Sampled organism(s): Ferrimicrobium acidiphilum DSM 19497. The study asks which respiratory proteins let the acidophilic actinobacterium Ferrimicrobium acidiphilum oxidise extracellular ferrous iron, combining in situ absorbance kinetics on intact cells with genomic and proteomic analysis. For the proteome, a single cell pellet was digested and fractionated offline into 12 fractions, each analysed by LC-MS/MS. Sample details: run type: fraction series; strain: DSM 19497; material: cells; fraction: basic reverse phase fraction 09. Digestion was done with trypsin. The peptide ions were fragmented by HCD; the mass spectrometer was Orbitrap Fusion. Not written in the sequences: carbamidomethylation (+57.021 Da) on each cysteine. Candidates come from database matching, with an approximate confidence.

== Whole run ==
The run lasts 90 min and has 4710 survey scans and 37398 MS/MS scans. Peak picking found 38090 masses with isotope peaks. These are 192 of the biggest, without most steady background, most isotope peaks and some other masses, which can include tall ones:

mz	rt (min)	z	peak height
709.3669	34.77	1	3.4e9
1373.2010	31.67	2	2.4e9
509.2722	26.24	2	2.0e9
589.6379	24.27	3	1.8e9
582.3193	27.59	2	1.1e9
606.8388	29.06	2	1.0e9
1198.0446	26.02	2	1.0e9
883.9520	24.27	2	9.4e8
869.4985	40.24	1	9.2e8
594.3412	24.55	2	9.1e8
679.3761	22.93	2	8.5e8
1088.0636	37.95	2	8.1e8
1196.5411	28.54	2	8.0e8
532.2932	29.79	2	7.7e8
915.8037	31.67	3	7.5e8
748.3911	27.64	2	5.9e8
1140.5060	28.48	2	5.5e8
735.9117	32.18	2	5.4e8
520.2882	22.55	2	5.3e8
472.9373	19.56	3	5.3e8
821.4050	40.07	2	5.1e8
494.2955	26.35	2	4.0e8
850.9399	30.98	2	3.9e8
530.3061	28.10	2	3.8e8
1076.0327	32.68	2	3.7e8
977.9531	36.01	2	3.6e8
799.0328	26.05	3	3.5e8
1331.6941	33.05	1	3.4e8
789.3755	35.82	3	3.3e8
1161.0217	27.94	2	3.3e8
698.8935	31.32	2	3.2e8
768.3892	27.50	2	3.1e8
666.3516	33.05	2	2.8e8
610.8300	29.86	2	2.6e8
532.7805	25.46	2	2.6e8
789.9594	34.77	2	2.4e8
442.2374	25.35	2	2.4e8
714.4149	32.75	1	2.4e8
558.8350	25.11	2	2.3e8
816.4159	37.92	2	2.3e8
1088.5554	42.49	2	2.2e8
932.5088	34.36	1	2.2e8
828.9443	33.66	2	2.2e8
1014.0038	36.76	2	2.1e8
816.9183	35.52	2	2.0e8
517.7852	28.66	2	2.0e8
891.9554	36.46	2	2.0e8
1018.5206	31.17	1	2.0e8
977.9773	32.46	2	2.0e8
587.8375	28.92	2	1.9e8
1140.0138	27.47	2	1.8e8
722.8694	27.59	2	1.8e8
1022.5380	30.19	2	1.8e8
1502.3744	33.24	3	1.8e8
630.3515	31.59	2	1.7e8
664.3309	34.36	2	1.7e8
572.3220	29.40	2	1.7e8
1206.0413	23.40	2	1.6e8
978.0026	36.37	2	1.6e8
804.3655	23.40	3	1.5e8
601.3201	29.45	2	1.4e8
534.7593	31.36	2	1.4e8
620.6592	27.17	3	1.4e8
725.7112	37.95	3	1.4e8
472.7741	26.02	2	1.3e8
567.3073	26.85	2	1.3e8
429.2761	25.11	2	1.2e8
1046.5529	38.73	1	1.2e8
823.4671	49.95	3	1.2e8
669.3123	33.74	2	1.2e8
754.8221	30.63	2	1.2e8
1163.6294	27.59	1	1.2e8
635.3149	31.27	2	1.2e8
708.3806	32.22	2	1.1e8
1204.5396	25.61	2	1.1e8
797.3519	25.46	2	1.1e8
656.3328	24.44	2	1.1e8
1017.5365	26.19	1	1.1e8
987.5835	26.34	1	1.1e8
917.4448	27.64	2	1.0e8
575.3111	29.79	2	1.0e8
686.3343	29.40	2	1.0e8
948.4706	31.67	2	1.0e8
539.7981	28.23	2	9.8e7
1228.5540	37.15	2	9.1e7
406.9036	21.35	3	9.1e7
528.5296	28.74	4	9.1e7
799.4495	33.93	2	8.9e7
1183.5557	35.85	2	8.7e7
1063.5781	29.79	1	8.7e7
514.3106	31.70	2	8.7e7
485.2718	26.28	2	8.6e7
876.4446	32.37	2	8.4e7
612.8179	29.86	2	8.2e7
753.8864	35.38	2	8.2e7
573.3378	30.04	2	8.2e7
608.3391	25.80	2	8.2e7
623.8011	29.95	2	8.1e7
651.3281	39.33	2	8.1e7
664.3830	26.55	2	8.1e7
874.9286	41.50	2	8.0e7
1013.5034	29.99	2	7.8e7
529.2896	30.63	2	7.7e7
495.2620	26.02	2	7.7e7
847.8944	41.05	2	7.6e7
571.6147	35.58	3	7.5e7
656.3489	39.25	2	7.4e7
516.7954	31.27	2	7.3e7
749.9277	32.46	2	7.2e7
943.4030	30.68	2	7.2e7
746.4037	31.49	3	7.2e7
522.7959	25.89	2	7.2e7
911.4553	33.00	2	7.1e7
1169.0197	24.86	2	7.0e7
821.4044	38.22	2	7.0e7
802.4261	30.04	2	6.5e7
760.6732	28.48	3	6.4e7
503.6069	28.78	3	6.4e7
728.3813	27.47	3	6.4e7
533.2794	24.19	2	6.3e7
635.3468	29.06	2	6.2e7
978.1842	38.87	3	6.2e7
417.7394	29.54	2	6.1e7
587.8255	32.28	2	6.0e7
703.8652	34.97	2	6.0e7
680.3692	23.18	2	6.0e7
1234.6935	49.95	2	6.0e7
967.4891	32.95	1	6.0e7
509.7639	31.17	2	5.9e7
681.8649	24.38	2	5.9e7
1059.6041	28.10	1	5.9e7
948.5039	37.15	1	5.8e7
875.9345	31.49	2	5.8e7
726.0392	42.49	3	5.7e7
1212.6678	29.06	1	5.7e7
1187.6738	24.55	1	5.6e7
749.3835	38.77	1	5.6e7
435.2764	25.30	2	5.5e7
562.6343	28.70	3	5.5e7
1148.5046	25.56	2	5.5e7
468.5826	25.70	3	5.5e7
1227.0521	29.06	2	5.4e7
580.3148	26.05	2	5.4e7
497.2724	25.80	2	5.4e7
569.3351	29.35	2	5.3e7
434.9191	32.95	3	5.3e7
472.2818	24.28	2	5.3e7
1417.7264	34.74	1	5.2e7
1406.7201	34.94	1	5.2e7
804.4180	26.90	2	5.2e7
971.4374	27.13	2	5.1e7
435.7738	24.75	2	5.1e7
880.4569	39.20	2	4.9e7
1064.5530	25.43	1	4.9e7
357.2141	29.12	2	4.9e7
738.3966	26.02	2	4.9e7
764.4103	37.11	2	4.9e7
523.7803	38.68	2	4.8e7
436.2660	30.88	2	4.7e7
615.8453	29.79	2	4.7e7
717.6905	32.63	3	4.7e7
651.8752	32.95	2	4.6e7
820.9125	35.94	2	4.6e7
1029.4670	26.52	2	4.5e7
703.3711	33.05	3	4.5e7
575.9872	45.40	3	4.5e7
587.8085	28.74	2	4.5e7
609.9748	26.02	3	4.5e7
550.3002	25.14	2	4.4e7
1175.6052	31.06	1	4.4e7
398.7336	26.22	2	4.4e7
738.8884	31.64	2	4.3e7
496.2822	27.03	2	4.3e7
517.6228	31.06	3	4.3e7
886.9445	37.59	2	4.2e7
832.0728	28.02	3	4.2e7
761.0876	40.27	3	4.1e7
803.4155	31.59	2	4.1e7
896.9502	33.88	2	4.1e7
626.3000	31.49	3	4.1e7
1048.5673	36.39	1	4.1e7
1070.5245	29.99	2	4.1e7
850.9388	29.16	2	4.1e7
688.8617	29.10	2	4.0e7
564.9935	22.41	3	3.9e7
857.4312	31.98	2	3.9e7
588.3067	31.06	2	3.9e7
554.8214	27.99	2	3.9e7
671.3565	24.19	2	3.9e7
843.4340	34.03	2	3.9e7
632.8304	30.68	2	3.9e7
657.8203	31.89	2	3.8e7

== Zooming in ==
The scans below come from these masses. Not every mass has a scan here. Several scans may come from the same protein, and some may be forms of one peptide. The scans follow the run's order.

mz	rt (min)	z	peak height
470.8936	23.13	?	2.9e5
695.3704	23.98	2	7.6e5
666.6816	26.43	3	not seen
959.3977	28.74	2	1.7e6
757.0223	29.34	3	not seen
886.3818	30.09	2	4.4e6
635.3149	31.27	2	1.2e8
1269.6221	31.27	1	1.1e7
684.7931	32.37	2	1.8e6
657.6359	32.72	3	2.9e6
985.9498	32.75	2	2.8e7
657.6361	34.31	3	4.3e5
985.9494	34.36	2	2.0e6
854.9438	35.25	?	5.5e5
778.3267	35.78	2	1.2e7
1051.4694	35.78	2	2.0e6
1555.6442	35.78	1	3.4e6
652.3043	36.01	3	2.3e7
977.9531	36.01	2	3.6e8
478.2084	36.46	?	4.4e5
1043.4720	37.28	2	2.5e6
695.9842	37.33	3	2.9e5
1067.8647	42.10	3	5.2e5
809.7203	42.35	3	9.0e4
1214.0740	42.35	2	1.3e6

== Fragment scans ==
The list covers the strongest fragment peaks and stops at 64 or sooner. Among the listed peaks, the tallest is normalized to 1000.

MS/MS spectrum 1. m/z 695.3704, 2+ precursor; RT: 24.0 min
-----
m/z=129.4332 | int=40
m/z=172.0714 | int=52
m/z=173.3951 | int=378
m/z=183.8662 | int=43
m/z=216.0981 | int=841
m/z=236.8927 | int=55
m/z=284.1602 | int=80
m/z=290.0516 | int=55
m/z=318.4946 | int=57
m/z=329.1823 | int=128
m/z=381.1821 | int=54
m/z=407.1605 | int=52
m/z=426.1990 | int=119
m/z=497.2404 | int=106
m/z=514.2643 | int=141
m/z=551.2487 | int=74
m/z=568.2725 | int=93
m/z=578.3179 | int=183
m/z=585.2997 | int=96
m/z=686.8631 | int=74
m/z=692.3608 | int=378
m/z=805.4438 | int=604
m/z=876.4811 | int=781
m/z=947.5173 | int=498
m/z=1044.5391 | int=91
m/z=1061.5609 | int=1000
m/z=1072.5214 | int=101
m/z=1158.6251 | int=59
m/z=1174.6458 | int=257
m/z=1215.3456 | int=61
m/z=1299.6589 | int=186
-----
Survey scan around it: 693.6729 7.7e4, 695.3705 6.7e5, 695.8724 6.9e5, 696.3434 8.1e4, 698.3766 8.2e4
Marked peaks: 172.0714 NG internal, 216.0981 b2, 329.1823 b3, 426.1990 b4-NH3, 497.2404 b5-NH3, 514.2643 b5, 568.2725 b6-NH3, 578.3179 y6, 585.2997 b6, 686.8631 parent-NH3++, 692.3608 y7, 805.4438 y8, 876.4811 y9, 947.5173 y10, 1044.5391 y11-NH3, 1061.5609 y11, 1174.6458 y12
ID: TNINAALNGSTSVK (prob. 99%)
From: Putative ABC transporter-binding protein (FEAC_27220, A0A0D8FQH5)

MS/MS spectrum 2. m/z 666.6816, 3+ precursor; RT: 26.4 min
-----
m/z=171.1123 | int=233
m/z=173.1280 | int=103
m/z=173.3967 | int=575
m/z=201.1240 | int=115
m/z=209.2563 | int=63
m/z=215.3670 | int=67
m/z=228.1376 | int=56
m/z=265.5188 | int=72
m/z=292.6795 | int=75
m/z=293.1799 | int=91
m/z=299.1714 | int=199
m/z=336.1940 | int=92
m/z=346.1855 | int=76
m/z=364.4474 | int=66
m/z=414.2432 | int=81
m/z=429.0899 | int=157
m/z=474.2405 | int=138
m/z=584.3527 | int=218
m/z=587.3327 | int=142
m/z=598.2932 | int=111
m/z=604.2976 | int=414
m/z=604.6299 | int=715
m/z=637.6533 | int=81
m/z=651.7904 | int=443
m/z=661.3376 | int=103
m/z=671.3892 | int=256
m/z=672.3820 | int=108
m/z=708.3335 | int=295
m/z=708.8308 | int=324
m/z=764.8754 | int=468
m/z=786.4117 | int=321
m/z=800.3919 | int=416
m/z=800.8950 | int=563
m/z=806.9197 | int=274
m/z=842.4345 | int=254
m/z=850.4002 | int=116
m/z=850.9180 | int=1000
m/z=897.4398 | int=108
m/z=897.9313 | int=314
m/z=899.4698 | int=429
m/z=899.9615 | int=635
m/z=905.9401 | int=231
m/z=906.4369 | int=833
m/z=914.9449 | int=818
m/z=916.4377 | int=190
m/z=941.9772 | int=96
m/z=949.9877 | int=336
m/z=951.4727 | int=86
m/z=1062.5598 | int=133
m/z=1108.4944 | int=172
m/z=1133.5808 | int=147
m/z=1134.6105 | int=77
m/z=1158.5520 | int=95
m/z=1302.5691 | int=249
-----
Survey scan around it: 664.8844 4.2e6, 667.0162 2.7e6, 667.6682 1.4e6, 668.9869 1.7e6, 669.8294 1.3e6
Marked peaks: 173.1280 a2, 201.1240 b2, 292.6795 y5++, 336.1940 y6++, 584.3527 y5, 671.3892 y6, 786.4117 y7, 806.9197 y14++, 842.4345 y15++, 899.4698 y16++, 949.9877 y17++, 1062.5598 y9, 1133.5808 y10
ID: VTNASYTKAYLDSPQAIR (prob. 99%)
From: Putative ABC transporter-binding protein (FEAC_27220, A0A0D8FQH5)

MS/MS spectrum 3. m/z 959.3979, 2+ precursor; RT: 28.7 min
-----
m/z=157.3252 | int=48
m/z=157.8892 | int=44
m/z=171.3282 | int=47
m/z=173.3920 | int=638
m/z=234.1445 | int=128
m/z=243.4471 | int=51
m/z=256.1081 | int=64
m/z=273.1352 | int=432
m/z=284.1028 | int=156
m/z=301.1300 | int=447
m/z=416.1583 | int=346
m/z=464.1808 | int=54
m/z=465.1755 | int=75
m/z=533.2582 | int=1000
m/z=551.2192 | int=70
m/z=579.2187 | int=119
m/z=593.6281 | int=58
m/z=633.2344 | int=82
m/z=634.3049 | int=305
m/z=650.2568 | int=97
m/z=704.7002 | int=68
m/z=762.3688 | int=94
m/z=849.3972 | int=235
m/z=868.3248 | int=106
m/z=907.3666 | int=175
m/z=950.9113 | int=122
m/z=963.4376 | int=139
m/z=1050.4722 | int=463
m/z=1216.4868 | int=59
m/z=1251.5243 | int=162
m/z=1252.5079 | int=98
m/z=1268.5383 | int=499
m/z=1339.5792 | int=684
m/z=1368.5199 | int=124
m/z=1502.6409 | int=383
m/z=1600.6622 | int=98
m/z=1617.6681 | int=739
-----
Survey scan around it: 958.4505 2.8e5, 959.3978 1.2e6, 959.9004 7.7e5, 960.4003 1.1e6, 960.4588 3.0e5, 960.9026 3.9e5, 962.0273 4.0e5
Marked peaks: 234.1445 y2, 273.1352 a2, 284.1028 b2-NH3, 301.1300 b2, 416.1583 b3, 465.1755 WDY internal, 533.2582 y5, 579.2187 b4, 633.2344 b5-NH3, 634.3049 y6, 650.2568 b5, 762.3688 y7, 849.3972 y8, 868.3248 b6, 963.4376 y9, 1050.4722 y10, 1251.5243 y11-NH3, 1268.5383 y11, 1339.5792 y12, 1368.5199 b11-NH3, 1502.6409 y13, 1617.6681 y14
ID: NWDYAW(+31.99)SNSQTPSDSK (prob. 90%)
From: Putative ABC transporter-binding protein (FEAC_27220, A0A0D8FQH5)

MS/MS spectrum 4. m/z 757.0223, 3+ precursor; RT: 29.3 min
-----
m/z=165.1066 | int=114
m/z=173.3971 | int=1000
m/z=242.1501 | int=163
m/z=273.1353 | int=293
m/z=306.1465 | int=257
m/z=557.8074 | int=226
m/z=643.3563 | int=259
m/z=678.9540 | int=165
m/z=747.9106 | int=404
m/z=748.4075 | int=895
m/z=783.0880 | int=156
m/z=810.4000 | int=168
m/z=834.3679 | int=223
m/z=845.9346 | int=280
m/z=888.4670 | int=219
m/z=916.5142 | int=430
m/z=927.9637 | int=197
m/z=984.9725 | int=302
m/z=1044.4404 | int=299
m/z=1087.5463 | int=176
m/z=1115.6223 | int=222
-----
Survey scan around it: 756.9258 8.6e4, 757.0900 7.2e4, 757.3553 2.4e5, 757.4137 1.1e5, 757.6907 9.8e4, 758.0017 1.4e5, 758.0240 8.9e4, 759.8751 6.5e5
Marked peaks: 273.1353 a2, 810.4000 y15++, 845.9346 y16++, 916.5142 y9, 984.9725 y18++
ID: NWDYAWSNSQTPSDSKVVGK (prob. 60%) / other (prob. 40%)
From: Putative ABC transporter-binding protein (FEAC_27220, A0A0D8FQH5), if the peptide is right

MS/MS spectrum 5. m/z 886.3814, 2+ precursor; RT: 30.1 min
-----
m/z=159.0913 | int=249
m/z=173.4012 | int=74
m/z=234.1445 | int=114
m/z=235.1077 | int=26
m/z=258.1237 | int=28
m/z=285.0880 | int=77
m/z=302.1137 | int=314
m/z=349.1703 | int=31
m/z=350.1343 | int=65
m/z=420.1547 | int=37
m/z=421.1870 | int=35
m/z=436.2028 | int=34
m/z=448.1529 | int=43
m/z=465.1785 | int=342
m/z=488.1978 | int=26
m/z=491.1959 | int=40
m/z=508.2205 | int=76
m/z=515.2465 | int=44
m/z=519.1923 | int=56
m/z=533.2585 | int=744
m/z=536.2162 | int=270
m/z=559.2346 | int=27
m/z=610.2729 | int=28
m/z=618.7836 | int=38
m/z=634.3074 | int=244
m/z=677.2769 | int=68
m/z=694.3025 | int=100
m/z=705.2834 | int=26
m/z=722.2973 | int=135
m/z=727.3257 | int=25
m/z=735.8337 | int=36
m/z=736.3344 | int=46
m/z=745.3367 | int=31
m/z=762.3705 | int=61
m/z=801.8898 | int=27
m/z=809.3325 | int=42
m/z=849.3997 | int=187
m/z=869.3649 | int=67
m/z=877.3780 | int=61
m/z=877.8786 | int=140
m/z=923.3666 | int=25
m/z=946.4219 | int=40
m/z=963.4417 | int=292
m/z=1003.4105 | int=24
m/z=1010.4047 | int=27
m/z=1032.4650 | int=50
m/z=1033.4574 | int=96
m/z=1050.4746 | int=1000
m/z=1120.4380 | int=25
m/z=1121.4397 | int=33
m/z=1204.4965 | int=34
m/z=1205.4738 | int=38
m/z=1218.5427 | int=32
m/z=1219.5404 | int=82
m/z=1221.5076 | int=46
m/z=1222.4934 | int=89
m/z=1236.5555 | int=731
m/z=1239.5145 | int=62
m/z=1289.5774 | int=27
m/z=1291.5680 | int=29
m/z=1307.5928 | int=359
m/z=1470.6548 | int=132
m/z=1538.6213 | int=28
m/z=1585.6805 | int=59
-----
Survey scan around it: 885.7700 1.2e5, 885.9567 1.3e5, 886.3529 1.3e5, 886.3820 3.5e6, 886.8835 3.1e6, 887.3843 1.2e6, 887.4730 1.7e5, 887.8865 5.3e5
Compared with scan 3, this peptide measures about 146.03 Da lighter. Shared peaks include scan 3's y2, y5, y6, y7, y8, y9 and y10. Shifted by that mass: scan 3's b6 to 722.2973 (b5 here).
Marked peaks: 159.0913 Imm-W, 234.1445 y2, 235.1077 YA internal, 258.1237 AW internal, 302.1137 b2, 349.1703 y3, 350.1343 DYA internal, 421.1870 YAW internal, 436.2028 y4, 465.1785 b3, 508.2205 a4, 515.2465 y5-H2O, 533.2585 y5, 536.2162 b4, 610.2729 y11-NH3++, 618.7836 y11++, 634.3074 y6, 694.3025 a5, 722.2973 b5, 727.3257 y13-NH3++, 735.8337 y13++, 736.3344 y13++ M+1, 745.3367 y7-NH3, 762.3705 y7, 809.3325 b6, 849.3997 y8, 877.3780 parent-H2O++, 877.8786 parent-NH3++, 923.3666 b7, 946.4219 y9-NH3, 963.4417 y9, 1010.4047 b8, 1032.4650 y10-H2O, 1033.4574 y10-NH3, 1050.4746 y10, 1121.4397 b9-NH3, 1218.5427 y11-H2O, 1219.5404 y11-NH3, 1221.5076 b10-H2O, 1222.4934 b10-NH3, 1236.5555 y11, 1239.5145 b10, 1289.5774 y12-H2O, 1307.5928 y12, 1470.6548 y13, 1538.6213 b13, 1585.6805 y14
ID: WDYAWSNSQTPSDSK (prob. 99%)
From: Putative ABC transporter-binding protein (FEAC_27220, A0A0D8FQH5)

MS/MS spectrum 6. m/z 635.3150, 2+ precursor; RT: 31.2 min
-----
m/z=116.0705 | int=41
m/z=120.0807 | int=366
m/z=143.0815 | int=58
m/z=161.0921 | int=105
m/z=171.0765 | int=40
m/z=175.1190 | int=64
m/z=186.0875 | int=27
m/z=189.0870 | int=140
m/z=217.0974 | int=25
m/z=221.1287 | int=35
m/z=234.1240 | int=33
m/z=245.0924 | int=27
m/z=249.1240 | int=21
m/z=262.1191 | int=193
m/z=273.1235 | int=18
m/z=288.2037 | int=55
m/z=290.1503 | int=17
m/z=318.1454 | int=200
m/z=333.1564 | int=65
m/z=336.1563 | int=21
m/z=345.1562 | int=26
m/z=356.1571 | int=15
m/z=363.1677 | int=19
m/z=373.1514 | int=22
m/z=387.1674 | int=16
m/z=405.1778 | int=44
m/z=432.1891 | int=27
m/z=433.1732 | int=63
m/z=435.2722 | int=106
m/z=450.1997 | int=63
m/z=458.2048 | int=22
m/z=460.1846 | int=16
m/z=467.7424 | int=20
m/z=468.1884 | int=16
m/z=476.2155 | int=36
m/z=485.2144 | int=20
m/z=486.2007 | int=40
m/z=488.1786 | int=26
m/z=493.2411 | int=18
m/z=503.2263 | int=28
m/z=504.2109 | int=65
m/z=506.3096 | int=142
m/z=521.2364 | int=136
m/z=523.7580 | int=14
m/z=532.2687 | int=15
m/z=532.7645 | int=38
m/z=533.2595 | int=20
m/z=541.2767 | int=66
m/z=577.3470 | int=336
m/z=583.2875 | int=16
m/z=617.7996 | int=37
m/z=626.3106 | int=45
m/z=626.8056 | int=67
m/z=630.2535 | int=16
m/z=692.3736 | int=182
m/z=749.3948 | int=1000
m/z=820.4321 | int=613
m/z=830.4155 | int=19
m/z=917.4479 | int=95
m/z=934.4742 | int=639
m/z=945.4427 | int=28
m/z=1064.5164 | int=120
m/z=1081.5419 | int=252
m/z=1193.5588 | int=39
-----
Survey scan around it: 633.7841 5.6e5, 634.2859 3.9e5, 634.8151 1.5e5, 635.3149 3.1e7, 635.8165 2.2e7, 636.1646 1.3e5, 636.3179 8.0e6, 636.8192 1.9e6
Marked peaks: 120.0807 Imm-F, 143.0815 AA internal, 161.0921 a2, 171.0765 b2-H2O, 175.1190 y1, 186.0875 NA internal, 189.0870 b2, 221.1287 TF-CO internal, 234.1240 FN-CO internal, 249.1240 TF internal, 262.1191 FN internal, 288.2037 y2, 290.1503 AAF internal, 318.1454 b3-H2O, 333.1564 FNA internal, 336.1563 b3, 345.1562 TFN-H2O internal, 363.1677 TFN internal, 405.1778 DAAF internal, 432.1891 b4-H2O, 433.1732 b4-NH3, 435.2722 y3, 450.1997 b4, 467.7424 y9++, 493.2411 a5, 503.2263 b5-H2O, 504.2109 b5-NH3, 506.3096 y4, 521.2364 b5, 532.2687 y10-H2O++, 532.7645 y10-NH3++, 541.2767 y10++, 577.3470 y5, 583.2875 y11-NH3++, 626.3106 parent-H2O++, 626.8056 parent-NH3++, 692.3736 y6, 749.3948 y7, 820.4321 y8, 917.4479 y9-NH3, 934.4742 y9, 1064.5164 y10-NH3, 1081.5419 y10
ID: STFNAGDAAFLR (prob. 99%)
From: Putative ABC transporter-binding protein (FEAC_27220, A0A0D8FQH5)

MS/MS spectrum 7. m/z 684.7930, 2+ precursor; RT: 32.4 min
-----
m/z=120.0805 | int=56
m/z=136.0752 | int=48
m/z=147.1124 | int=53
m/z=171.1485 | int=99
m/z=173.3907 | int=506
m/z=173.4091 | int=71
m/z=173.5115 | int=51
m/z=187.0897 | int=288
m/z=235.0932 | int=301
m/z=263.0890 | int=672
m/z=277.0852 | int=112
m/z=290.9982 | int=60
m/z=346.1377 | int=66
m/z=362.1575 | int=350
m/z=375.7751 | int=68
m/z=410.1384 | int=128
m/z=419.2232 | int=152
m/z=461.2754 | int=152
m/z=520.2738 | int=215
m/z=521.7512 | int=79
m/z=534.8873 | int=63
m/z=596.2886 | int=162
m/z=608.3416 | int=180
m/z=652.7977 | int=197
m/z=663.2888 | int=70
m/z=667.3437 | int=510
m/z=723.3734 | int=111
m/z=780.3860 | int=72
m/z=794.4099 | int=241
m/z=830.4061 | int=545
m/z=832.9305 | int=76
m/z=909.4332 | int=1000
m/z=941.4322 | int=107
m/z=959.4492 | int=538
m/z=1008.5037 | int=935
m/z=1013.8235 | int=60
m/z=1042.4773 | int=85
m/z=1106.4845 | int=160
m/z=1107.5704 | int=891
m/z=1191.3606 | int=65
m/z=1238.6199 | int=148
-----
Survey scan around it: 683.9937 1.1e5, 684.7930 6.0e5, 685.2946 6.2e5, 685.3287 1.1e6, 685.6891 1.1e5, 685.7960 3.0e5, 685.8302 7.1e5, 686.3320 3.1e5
Marked peaks: 120.0805 Imm-F, 136.0752 Imm-Y, 147.1124 y1, 346.1377 b3-CH4SO, 410.1384 b3, 419.2232 y5, 520.2738 y6, 652.7977 parent-CH4SO++, 667.3437 y7, 830.4061 y8, 941.4322 y9-H2O, 959.4492 y9, 1106.4845 y10
ID: DFM(+15.99)EYFTSAGGK (prob. 99%)
From: Putative ABC transporter-binding protein (FEAC_27220, A0A0D8FQH5)

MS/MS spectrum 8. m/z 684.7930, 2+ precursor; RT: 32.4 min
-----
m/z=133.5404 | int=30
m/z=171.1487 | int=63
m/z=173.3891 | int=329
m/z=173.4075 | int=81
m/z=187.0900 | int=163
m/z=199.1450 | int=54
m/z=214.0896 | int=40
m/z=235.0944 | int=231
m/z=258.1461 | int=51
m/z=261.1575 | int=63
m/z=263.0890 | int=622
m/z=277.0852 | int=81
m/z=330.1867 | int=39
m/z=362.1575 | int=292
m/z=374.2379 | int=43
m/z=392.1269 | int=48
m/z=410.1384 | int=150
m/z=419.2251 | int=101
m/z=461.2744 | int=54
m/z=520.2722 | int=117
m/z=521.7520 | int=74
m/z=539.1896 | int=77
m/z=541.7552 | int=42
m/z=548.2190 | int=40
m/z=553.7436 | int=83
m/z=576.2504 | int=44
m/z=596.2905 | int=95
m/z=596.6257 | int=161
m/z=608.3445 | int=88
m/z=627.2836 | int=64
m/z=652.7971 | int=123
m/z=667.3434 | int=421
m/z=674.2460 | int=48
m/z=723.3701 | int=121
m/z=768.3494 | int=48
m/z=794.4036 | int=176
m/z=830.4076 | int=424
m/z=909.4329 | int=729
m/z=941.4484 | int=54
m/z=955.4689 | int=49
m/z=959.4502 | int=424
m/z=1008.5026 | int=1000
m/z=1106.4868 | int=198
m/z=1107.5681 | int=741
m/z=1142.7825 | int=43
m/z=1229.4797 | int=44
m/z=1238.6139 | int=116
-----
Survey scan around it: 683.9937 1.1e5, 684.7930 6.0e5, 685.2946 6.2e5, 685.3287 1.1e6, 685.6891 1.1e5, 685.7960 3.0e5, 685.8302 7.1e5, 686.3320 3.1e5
Same precursor as scan 7 and at about the same time. Recurring here: that scan's b3, y5, y6, y7, y8, y9 and y10.
Marked peaks: 261.1575 y3, 392.1269 b3-H2O, 410.1384 b3, 419.2251 y5, 520.2722 y6, 539.1896 b4, 553.7436 y10++, 627.2836 y11++, 652.7971 parent-CH4SO++, 667.3434 y7, 830.4076 y8, 941.4484 y9-H2O, 959.4502 y9, 1106.4868 y10
ID: DFM(+15.99)EYFTSAGGK (prob. 99%)
From: Putative ABC transporter-binding protein (FEAC_27220, A0A0D8FQH5)

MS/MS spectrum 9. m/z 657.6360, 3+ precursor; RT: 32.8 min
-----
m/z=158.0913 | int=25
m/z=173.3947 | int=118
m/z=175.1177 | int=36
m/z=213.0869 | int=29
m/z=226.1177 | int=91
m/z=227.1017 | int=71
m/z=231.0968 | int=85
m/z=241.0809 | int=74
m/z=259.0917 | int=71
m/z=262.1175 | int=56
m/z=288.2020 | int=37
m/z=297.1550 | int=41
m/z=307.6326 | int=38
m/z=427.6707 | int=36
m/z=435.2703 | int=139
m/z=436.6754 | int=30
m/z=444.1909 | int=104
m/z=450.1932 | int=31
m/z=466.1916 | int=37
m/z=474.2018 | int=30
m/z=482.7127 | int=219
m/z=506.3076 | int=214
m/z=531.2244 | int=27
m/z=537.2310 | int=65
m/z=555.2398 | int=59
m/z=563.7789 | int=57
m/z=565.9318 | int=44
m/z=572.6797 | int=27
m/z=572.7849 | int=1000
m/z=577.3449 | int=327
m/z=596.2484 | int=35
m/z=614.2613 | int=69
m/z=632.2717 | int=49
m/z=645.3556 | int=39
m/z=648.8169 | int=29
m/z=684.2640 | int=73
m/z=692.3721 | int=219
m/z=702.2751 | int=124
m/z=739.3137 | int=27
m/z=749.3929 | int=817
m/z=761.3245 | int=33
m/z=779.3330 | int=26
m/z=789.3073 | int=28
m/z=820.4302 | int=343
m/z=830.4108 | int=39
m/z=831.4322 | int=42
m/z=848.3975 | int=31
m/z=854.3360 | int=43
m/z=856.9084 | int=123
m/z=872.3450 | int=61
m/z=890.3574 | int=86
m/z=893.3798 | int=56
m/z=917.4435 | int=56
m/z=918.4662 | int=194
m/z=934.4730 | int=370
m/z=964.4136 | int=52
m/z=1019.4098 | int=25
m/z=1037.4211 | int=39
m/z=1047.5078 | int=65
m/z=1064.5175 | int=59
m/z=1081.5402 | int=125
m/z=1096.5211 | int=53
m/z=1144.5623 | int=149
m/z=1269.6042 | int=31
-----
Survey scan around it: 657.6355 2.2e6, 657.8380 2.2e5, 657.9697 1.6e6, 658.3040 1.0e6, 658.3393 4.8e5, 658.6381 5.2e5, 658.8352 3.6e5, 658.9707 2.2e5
Relative to scan 6, this peptide measures about 701.27 Da heavier. Recurring here: that scan's y3, y4, y5, y6, y7, y8, y9 and y10. Moved by the same mass: that scan's b2 to 890.3574 (b8 here), b3 to 1037.4211 (b9 here).
Marked peaks: 158.0913 y1-NH3, 175.1177 y1, 226.1177 PQ internal, 227.1017 EP internal, 231.0968 a2, 241.0809 b2-H2O, 259.0917 b2, 262.1175 FN internal, 288.2020 y2, 297.1550 PQA internal, 435.2703 y3, 444.1909 PQAM(+15.99) internal, 466.1916 b4-H2O, 506.3076 y4, 531.2244 PQAM(+15.99)S internal, 537.2310 b5-H2O, 555.2398 b5, 577.3449 y5, 632.2717 PQAM(+15.99)ST internal, 684.2640 b6-H2O, 692.3721 y6, 702.2751 b6, 749.3929 y7, 789.3073 b7, 820.4302 y8, 848.3975 y16-NH3++, 856.9084 y16++, 872.3450 b8-H2O, 890.3574 b8, 917.4435 y9-NH3, 934.4730 y9, 1019.4098 b9-H2O, 1037.4211 b9, 1064.5175 y10-NH3, 1081.5402 y10
ID: EEPQAM(+15.99)STFNAGDAAFLR (prob. 99%)
From: Putative ABC transporter-binding protein (FEAC_27220, A0A0D8FQH5)

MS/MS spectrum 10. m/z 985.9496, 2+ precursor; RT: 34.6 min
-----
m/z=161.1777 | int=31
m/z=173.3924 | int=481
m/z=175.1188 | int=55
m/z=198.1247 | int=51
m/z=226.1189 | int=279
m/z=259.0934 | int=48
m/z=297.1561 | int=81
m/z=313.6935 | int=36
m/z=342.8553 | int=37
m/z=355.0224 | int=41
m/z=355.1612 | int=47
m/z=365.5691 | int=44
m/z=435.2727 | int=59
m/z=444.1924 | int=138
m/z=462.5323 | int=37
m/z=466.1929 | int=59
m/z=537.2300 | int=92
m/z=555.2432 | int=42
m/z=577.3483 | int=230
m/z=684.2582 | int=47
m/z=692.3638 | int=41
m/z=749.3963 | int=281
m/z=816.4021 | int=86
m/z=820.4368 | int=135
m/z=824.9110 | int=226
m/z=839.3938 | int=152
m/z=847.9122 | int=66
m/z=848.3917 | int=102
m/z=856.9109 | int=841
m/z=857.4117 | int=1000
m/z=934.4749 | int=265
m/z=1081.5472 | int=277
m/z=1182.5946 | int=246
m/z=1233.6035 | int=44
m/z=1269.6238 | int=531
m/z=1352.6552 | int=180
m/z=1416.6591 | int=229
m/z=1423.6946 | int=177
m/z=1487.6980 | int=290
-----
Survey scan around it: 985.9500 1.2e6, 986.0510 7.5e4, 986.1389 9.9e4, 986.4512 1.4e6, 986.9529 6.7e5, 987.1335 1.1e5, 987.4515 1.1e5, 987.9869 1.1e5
Same neutral mass as scan 9, at another charge, but 2 min later. Shared peaks include scan 9's y1, y3, y5, y7, y8, y9, y10 and y16++.
Marked peaks: 175.1188 y1, 198.1247 PQ-CO internal, 226.1189 PQ internal, 259.0934 b2, 297.1561 PQA internal, 355.1612 EPQ internal, 435.2727 y3, 444.1924 PQAM(+15.99) internal, 466.1929 b4-H2O, 537.2300 b5-H2O, 555.2432 b5, 577.3483 y5, 749.3963 y7, 820.4368 y8, 824.9110 y16-CH4SO++, 847.9122 y16-H2O++, 848.3917 y16-NH3++, 856.9109 y16++, 857.4117 y16++ M+1, 934.4749 y9, 1081.5472 y10, 1182.5946 y11, 1269.6238 y12, 1352.6552 y13-CH4SO, 1416.6591 y13, 1423.6946 y14-CH4SO, 1487.6980 y14
ID: EEPQAM(+15.99)STFNAGDAAFLR (prob. 99%)
From: Putative ABC transporter-binding protein (FEAC_27220, A0A0D8FQH5)

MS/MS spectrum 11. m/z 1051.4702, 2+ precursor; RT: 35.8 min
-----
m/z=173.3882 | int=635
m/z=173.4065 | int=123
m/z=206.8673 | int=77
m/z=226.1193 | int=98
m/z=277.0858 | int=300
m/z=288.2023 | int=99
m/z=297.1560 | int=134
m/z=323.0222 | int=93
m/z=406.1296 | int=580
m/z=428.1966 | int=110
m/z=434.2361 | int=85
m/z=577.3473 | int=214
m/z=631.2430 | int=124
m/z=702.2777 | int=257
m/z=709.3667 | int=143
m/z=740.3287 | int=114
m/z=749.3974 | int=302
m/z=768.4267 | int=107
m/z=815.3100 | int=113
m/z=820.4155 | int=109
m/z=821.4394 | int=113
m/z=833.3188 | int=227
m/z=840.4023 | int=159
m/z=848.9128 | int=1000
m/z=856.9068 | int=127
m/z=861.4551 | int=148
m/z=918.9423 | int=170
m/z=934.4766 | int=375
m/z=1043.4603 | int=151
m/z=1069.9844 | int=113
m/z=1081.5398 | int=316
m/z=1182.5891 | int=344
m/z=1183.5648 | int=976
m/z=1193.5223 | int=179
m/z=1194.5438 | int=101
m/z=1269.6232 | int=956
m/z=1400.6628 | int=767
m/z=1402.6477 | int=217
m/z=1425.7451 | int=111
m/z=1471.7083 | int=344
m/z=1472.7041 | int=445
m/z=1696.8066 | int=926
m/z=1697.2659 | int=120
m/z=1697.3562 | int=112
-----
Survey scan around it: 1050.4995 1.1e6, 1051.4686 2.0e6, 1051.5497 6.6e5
Relative to scan 9, the neutral mass is about 131.04 Da heavier. Shared peaks include that scan's y2, y5, y7, y9 and y10. Shifted by that mass: that scan's b6 to 833.3188 (b7 here).
Marked peaks: 226.1193 PQ internal, 277.0858 b2, 288.2023 y2, 297.1560 PQA internal, 406.1296 b3, 428.1966 PQAM internal, 577.3473 y5, 631.2430 b5, 702.2777 b6, 749.3974 y7, 815.3100 b7-H2O, 833.3188 b7, 840.4023 y16-NH3++, 848.9128 y16++, 934.4766 y9, 1081.5398 y10, 1182.5891 y11, 1269.6232 y12, 1400.6628 y13, 1471.7083 y14, 1472.7041 y14 M+1, 1696.8066 y16
ID: M(+15.99)EEPQAMSTFNAGDAAFLR (prob. 99%)
From: Putative ABC transporter-binding protein (FEAC_27220, A0A0D8FQH5)

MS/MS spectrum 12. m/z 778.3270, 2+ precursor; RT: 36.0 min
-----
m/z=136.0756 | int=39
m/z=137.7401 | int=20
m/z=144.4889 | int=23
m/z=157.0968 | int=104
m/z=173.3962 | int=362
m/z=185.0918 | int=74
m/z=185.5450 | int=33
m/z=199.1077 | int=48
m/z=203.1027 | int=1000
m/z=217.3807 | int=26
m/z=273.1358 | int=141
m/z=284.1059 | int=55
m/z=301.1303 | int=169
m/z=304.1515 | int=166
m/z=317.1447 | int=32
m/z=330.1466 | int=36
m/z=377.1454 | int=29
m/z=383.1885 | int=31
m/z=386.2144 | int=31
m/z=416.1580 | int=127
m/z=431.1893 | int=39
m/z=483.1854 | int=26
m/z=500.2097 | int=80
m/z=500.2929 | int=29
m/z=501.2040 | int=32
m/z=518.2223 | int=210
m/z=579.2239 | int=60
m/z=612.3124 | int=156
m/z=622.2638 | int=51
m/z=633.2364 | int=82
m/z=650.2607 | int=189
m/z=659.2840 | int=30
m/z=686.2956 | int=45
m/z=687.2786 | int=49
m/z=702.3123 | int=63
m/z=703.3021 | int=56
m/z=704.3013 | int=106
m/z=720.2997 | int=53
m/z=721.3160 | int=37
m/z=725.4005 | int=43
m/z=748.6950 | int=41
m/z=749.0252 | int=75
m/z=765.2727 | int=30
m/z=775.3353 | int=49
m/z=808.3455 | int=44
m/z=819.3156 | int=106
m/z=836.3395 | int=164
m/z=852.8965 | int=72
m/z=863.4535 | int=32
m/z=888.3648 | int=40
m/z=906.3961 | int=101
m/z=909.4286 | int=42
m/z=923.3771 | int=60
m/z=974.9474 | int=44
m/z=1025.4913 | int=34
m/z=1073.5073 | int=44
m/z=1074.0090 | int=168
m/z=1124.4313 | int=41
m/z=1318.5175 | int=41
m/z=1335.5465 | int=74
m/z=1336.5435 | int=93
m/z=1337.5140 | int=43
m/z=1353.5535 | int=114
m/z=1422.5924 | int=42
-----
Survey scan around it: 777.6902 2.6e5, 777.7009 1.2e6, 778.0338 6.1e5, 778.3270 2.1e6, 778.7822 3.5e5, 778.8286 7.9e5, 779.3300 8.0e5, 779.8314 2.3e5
Against scan 3, the neutral mass is about 362.14 Da lighter. Recurring here: that scan's b2, b3, b4 and b5. Shifted by that mass: that scan's y11 to 906.3961 (y8 here).
Marked peaks: 136.0756 Imm-Y, 185.0918 y2-H2O, 199.1077 TP internal, 203.1027 y2, 273.1358 a2, 284.1059 b2-NH3, 301.1303 b2, 304.1515 y3, 317.1447 SQT internal, 416.1580 b3, 431.1893 NSQT internal, 579.2239 b4, 622.2638 a5, 633.2364 b5-NH3, 650.2607 b5, 702.3123 y7-H2O, 703.3021 y7-NH3, 808.3455 a6, 819.3156 b6-NH3, 836.3395 b6, 906.3961 y8, 923.3771 b7, 1335.5465 b11-H2O, 1336.5435 b11-NH3, 1353.5535 b11
ID: NWDYAWSNSQTPS (prob. 99%)
From: Putative ABC transporter-binding protein (FEAC_27220, A0A0D8FQH5)

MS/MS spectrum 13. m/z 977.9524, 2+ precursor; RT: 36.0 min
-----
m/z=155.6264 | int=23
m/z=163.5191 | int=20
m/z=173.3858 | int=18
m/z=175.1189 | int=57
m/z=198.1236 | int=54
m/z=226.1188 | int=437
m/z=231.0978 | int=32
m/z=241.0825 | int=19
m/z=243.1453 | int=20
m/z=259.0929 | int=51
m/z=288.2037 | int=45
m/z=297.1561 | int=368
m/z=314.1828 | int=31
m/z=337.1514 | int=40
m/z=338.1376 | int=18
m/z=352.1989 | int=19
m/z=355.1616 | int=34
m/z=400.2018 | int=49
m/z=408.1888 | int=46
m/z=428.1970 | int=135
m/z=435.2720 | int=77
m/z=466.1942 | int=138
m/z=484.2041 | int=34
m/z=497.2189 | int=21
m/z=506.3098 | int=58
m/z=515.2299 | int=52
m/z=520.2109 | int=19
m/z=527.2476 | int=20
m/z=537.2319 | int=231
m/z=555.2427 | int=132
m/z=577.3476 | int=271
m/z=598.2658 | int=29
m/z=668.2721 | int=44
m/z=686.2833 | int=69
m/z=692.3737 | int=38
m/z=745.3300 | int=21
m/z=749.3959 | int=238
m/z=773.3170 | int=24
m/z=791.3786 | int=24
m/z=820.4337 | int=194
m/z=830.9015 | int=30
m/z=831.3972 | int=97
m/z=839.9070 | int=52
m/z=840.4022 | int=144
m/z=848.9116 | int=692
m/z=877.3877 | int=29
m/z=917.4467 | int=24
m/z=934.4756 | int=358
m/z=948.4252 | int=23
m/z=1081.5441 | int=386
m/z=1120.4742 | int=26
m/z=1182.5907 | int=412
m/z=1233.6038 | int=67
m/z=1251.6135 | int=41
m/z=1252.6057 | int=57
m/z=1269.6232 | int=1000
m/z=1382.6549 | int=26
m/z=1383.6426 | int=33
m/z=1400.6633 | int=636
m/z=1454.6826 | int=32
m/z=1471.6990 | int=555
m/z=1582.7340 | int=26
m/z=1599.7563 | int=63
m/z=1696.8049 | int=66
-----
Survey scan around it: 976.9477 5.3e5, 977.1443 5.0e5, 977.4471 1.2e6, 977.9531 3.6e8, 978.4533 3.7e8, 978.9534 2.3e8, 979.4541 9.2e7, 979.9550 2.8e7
Compared with scan 10, this peptide measures about 15.99 Da lighter. Shared peaks include scan 10's y3, y5, y7, y8, y9, y10, y11 and y12. Shifted by that mass, divided by the ion's charge: scan 10's y13 to 1400.6633, y14 to 1471.6990, y16++ to 848.9116.
Marked peaks: 175.1189 y1, 198.1236 PQ-CO internal, 226.1188 PQ internal, 231.0978 a2, 241.0825 b2-H2O, 259.0929 b2, 288.2037 y2, 297.1561 PQA internal, 337.1514 EPQ-H2O internal, 338.1376 b3-H2O, 355.1616 EPQ internal, 428.1970 PQAM internal, 435.2720 y3, 466.1942 b4-H2O, 484.2041 b4, 506.3098 y4, 515.2299 PQAMS internal, 527.2476 a5, 537.2319 b5-H2O, 555.2427 b5, 577.3476 y5, 668.2721 b6-H2O, 686.2833 b6, 692.3737 y6, 749.3959 y7, 773.3170 b7, 791.3786 y15-H2O++, 820.4337 y8, 839.9070 y16-H2O++, 840.4022 y16-NH3++, 848.9116 y16++, 917.4467 y9-NH3, 934.4756 y9, 1081.5441 y10, 1182.5907 y11, 1251.6135 y12-H2O, 1252.6057 y12-NH3, 1269.6232 y12, 1382.6549 y13-H2O, 1383.6426 y13-NH3, 1400.6633 y13, 1454.6826 y14-NH3, 1471.6990 y14, 1582.7340 y15-NH3, 1599.7563 y15, 1696.8049 y16
ID: EEPQAMSTFNAGDAAFLR (prob. 99%)
From: Putative ABC transporter-binding protein (FEAC_27220, A0A0D8FQH5)

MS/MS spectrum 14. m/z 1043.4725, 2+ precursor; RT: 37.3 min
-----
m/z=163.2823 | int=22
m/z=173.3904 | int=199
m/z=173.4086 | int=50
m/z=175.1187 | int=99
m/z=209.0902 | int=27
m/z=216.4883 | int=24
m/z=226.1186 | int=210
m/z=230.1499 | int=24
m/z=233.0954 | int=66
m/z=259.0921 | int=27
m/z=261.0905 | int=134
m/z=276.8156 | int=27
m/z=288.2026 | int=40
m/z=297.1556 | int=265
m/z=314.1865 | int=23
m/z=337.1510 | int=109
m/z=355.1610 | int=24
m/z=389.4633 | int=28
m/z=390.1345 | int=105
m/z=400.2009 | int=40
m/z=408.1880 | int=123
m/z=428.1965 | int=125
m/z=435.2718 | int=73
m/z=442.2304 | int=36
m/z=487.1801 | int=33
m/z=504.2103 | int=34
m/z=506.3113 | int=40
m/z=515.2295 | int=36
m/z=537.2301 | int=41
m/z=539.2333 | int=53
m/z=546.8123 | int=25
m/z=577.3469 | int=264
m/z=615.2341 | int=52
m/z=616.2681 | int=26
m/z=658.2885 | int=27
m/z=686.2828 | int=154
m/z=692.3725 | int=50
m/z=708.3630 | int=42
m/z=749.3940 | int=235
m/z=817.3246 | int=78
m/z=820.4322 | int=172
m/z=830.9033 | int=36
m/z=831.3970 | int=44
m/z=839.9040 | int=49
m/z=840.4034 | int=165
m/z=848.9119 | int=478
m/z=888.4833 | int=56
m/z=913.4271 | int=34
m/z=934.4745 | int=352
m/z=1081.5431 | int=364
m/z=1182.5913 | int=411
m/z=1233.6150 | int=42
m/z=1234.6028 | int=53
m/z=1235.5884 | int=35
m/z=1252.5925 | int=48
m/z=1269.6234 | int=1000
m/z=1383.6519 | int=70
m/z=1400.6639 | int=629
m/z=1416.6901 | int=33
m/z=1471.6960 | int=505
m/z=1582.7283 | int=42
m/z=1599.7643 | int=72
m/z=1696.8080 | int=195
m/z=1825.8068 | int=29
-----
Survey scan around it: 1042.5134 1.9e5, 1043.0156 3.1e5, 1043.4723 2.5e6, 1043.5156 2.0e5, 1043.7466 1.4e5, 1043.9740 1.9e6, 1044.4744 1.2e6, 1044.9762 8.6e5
Against scan 11, this peptide measures about 16.00 Da lighter. The peaks in common include scan 11's y9, y10, y11, y12, y13, y14, y16 and y16++. Shifted by that mass: that scan's b2 to 261.0905, b3 to 390.1345, b6 to 686.2828, b7 to 817.3246.
Marked peaks: 175.1187 y1, 226.1186 PQ internal, 233.0954 a2, 259.0921 EE internal, 261.0905 b2, 288.2026 y2, 297.1556 PQA internal, 337.1510 EPQ-H2O internal, 355.1610 EPQ internal, 390.1345 b3, 428.1965 PQAM internal, 435.2718 y3, 487.1801 b4, 506.3113 y4, 515.2295 PQAMS internal, 577.3469 y5, 658.2885 a6, 686.2828 b6, 692.3725 y6, 749.3940 y7, 817.3246 b7, 820.4322 y8, 839.9040 y16-H2O++, 840.4034 y16-NH3++, 848.9119 y16++, 913.4271 y17++, 934.4745 y9, 1081.5431 y10, 1182.5913 y11, 1252.5925 y12-NH3, 1269.6234 y12, 1383.6519 y13-NH3, 1400.6639 y13, 1471.6960 y14, 1582.7283 y15-NH3, 1599.7643 y15, 1696.8080 y16
ID: MEEPQAMSTFNAGDAAFLR (prob. 99%)
From: Putative ABC transporter-binding protein (FEAC_27220, A0A0D8FQH5)

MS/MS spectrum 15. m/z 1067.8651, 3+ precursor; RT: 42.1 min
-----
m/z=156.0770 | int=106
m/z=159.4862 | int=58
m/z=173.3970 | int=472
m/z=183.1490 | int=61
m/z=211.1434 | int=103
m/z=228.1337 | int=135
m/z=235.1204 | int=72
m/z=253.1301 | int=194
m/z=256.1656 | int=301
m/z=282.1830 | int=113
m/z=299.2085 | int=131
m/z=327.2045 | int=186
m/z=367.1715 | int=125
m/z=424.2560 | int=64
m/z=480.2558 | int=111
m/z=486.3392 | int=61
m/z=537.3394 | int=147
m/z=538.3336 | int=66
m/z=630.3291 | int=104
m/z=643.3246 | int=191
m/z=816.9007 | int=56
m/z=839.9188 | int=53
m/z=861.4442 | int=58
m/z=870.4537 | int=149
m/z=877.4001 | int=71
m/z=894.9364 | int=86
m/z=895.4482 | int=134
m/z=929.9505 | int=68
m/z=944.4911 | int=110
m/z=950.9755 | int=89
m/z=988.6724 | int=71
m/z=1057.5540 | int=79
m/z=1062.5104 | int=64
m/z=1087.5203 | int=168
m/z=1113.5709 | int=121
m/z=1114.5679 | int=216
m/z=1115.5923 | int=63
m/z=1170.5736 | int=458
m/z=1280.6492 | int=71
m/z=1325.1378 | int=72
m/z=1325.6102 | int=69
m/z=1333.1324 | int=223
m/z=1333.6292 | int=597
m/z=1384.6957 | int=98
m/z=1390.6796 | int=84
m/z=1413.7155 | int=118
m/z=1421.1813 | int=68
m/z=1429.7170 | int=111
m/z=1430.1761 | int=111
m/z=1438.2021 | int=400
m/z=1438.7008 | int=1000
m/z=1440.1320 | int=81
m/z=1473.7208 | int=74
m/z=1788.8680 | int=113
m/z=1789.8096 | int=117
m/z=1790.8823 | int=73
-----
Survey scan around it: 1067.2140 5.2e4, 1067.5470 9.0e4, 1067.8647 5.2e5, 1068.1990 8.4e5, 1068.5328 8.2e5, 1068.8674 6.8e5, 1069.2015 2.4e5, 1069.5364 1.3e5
Marked peaks: 156.0770 y1, 228.1337 GVA internal, 235.1204 y2-H2O, 253.1301 y2, 256.1656 b3, 282.1830 APL internal, 299.2085 a4, 327.2045 b4, 367.1715 y3, 424.2560 b5, 480.2558 y4, 537.3394 b6, 643.3246 y5, 870.4537 y7, 894.9364 y16++, 950.9755 b19-H2O++, 1170.5736 y10, 1333.1324 y24++, 1333.6292 y24++ M+1, 1384.6957 y12, 1413.7155 b14, 1438.2021 y26++, 1438.7008 y26++ M+1, 1473.7208 y27++, 1788.8680 y16
ID: VGVAPLPTFSGHSYPGYSTIGGWNLYINPH (prob. 90%)
From: Putative ABC transporter-binding protein (FEAC_27220, A0A0D8FQH5)

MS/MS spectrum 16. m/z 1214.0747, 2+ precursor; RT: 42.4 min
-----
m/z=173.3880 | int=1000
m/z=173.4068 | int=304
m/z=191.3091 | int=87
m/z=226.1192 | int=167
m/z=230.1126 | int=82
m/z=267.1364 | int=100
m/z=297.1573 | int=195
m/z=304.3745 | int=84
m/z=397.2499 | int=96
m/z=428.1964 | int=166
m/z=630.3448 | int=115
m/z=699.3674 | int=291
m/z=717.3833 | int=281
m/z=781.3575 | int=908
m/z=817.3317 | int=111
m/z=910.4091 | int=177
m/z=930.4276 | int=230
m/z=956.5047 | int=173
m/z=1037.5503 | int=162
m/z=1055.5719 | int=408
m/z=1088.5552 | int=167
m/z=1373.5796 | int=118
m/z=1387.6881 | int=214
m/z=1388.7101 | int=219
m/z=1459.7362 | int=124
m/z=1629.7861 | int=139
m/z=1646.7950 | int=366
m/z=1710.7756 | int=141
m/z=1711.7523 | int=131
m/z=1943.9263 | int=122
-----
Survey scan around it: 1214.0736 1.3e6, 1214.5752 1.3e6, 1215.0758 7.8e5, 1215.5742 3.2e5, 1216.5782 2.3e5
Marked peaks: 226.1192 PQ internal, 267.1364 y2, 297.1573 PQA internal, 397.2499 b4-H2O, 428.1964 PQAM internal, 630.3448 b7, 699.3674 b8-H2O, 717.3833 b8, 781.3575 y7, 910.4091 y8, 956.5047 b11, 1037.5503 b12-H2O, 1055.5719 b12, 1388.7101 b15, 1646.7950 b17, 1710.7756 y16
ID: SLITSGASPAAVTTMEEPQAMSTF (prob. 90%)
From: Putative ABC transporter-binding protein (FEAC_27220, A0A0D8FQH5)

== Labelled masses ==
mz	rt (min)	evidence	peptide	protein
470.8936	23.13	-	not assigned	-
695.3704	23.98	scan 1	TNINAALNGSTSVK	Putative ABC transporter-binding protein (A0A0D8FQH5)
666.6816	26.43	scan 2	VTNASYTKAYLDSPQAIR	Putative ABC transporter-binding protein (A0A0D8FQH5)
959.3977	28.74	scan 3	NWDYAW(+31.99)SNSQTPSDSK	Putative ABC transporter-binding protein (A0A0D8FQH5)
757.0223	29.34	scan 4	NWDYAWSNSQTPSDSKVVGK (uncertain)	Putative ABC transporter-binding protein (A0A0D8FQH5), if the peptide is right
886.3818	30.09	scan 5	WDYAWSNSQTPSDSK	Putative ABC transporter-binding protein (A0A0D8FQH5)
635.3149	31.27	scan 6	STFNAGDAAFLR	Putative ABC transporter-binding protein (A0A0D8FQH5)
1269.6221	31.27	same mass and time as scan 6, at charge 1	STFNAGDAAFLR	Putative ABC transporter-binding protein (A0A0D8FQH5)
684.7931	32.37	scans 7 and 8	DFM(+15.99)EYFTSAGGK	Putative ABC transporter-binding protein (A0A0D8FQH5)
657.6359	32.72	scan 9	EEPQAM(+15.99)STFNAGDAAFLR	Putative ABC transporter-binding protein (A0A0D8FQH5)
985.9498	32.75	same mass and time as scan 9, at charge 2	EEPQAM(+15.99)STFNAGDAAFLR	Putative ABC transporter-binding protein (A0A0D8FQH5)
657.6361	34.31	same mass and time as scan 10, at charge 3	EEPQAM(+15.99)STFNAGDAAFLR	Putative ABC transporter-binding protein (A0A0D8FQH5)
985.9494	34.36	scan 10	EEPQAM(+15.99)STFNAGDAAFLR	Putative ABC transporter-binding protein (A0A0D8FQH5)
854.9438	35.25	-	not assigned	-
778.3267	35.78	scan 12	NWDYAWSNSQTPS	Putative ABC transporter-binding protein (A0A0D8FQH5)
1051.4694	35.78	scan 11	M(+15.99)EEPQAMSTFNAGDAAFLR	Putative ABC transporter-binding protein (A0A0D8FQH5)
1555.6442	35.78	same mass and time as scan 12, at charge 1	NWDYAWSNSQTPS	Putative ABC transporter-binding protein (A0A0D8FQH5)
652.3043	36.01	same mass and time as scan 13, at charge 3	EEPQAMSTFNAGDAAFLR	Putative ABC transporter-binding protein (A0A0D8FQH5)
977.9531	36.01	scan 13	EEPQAMSTFNAGDAAFLR	Putative ABC transporter-binding protein (A0A0D8FQH5)
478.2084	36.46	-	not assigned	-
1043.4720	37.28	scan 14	MEEPQAMSTFNAGDAAFLR	Putative ABC transporter-binding protein (A0A0D8FQH5)
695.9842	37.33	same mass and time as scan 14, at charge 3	MEEPQAMSTFNAGDAAFLR	Putative ABC transporter-binding protein (A0A0D8FQH5)
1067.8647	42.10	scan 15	VGVAPLPTFSGHSYPGYSTIGGWNLYINPH	Putative ABC transporter-binding protein (A0A0D8FQH5)
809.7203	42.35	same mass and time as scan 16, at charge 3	SLITSGASPAAVTTMEEPQAMSTF	Putative ABC transporter-binding protein (A0A0D8FQH5)
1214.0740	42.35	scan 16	SLITSGASPAAVTTMEEPQAMSTF	Putative ABC transporter-binding protein (A0A0D8FQH5)

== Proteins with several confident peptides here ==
- Scans 1, 2, 3, 5, 6, 7, 8, 9, 10, 11, 12, 13, 14, 15 and 16: 11 peptides of Putative ABC transporter-binding protein (FEAC_27220, A0A0D8FQH5). These scans cover residues 219-248, 255-303, 308-337 and 414-427 of its 445 residues. Scan 4 may belong here too.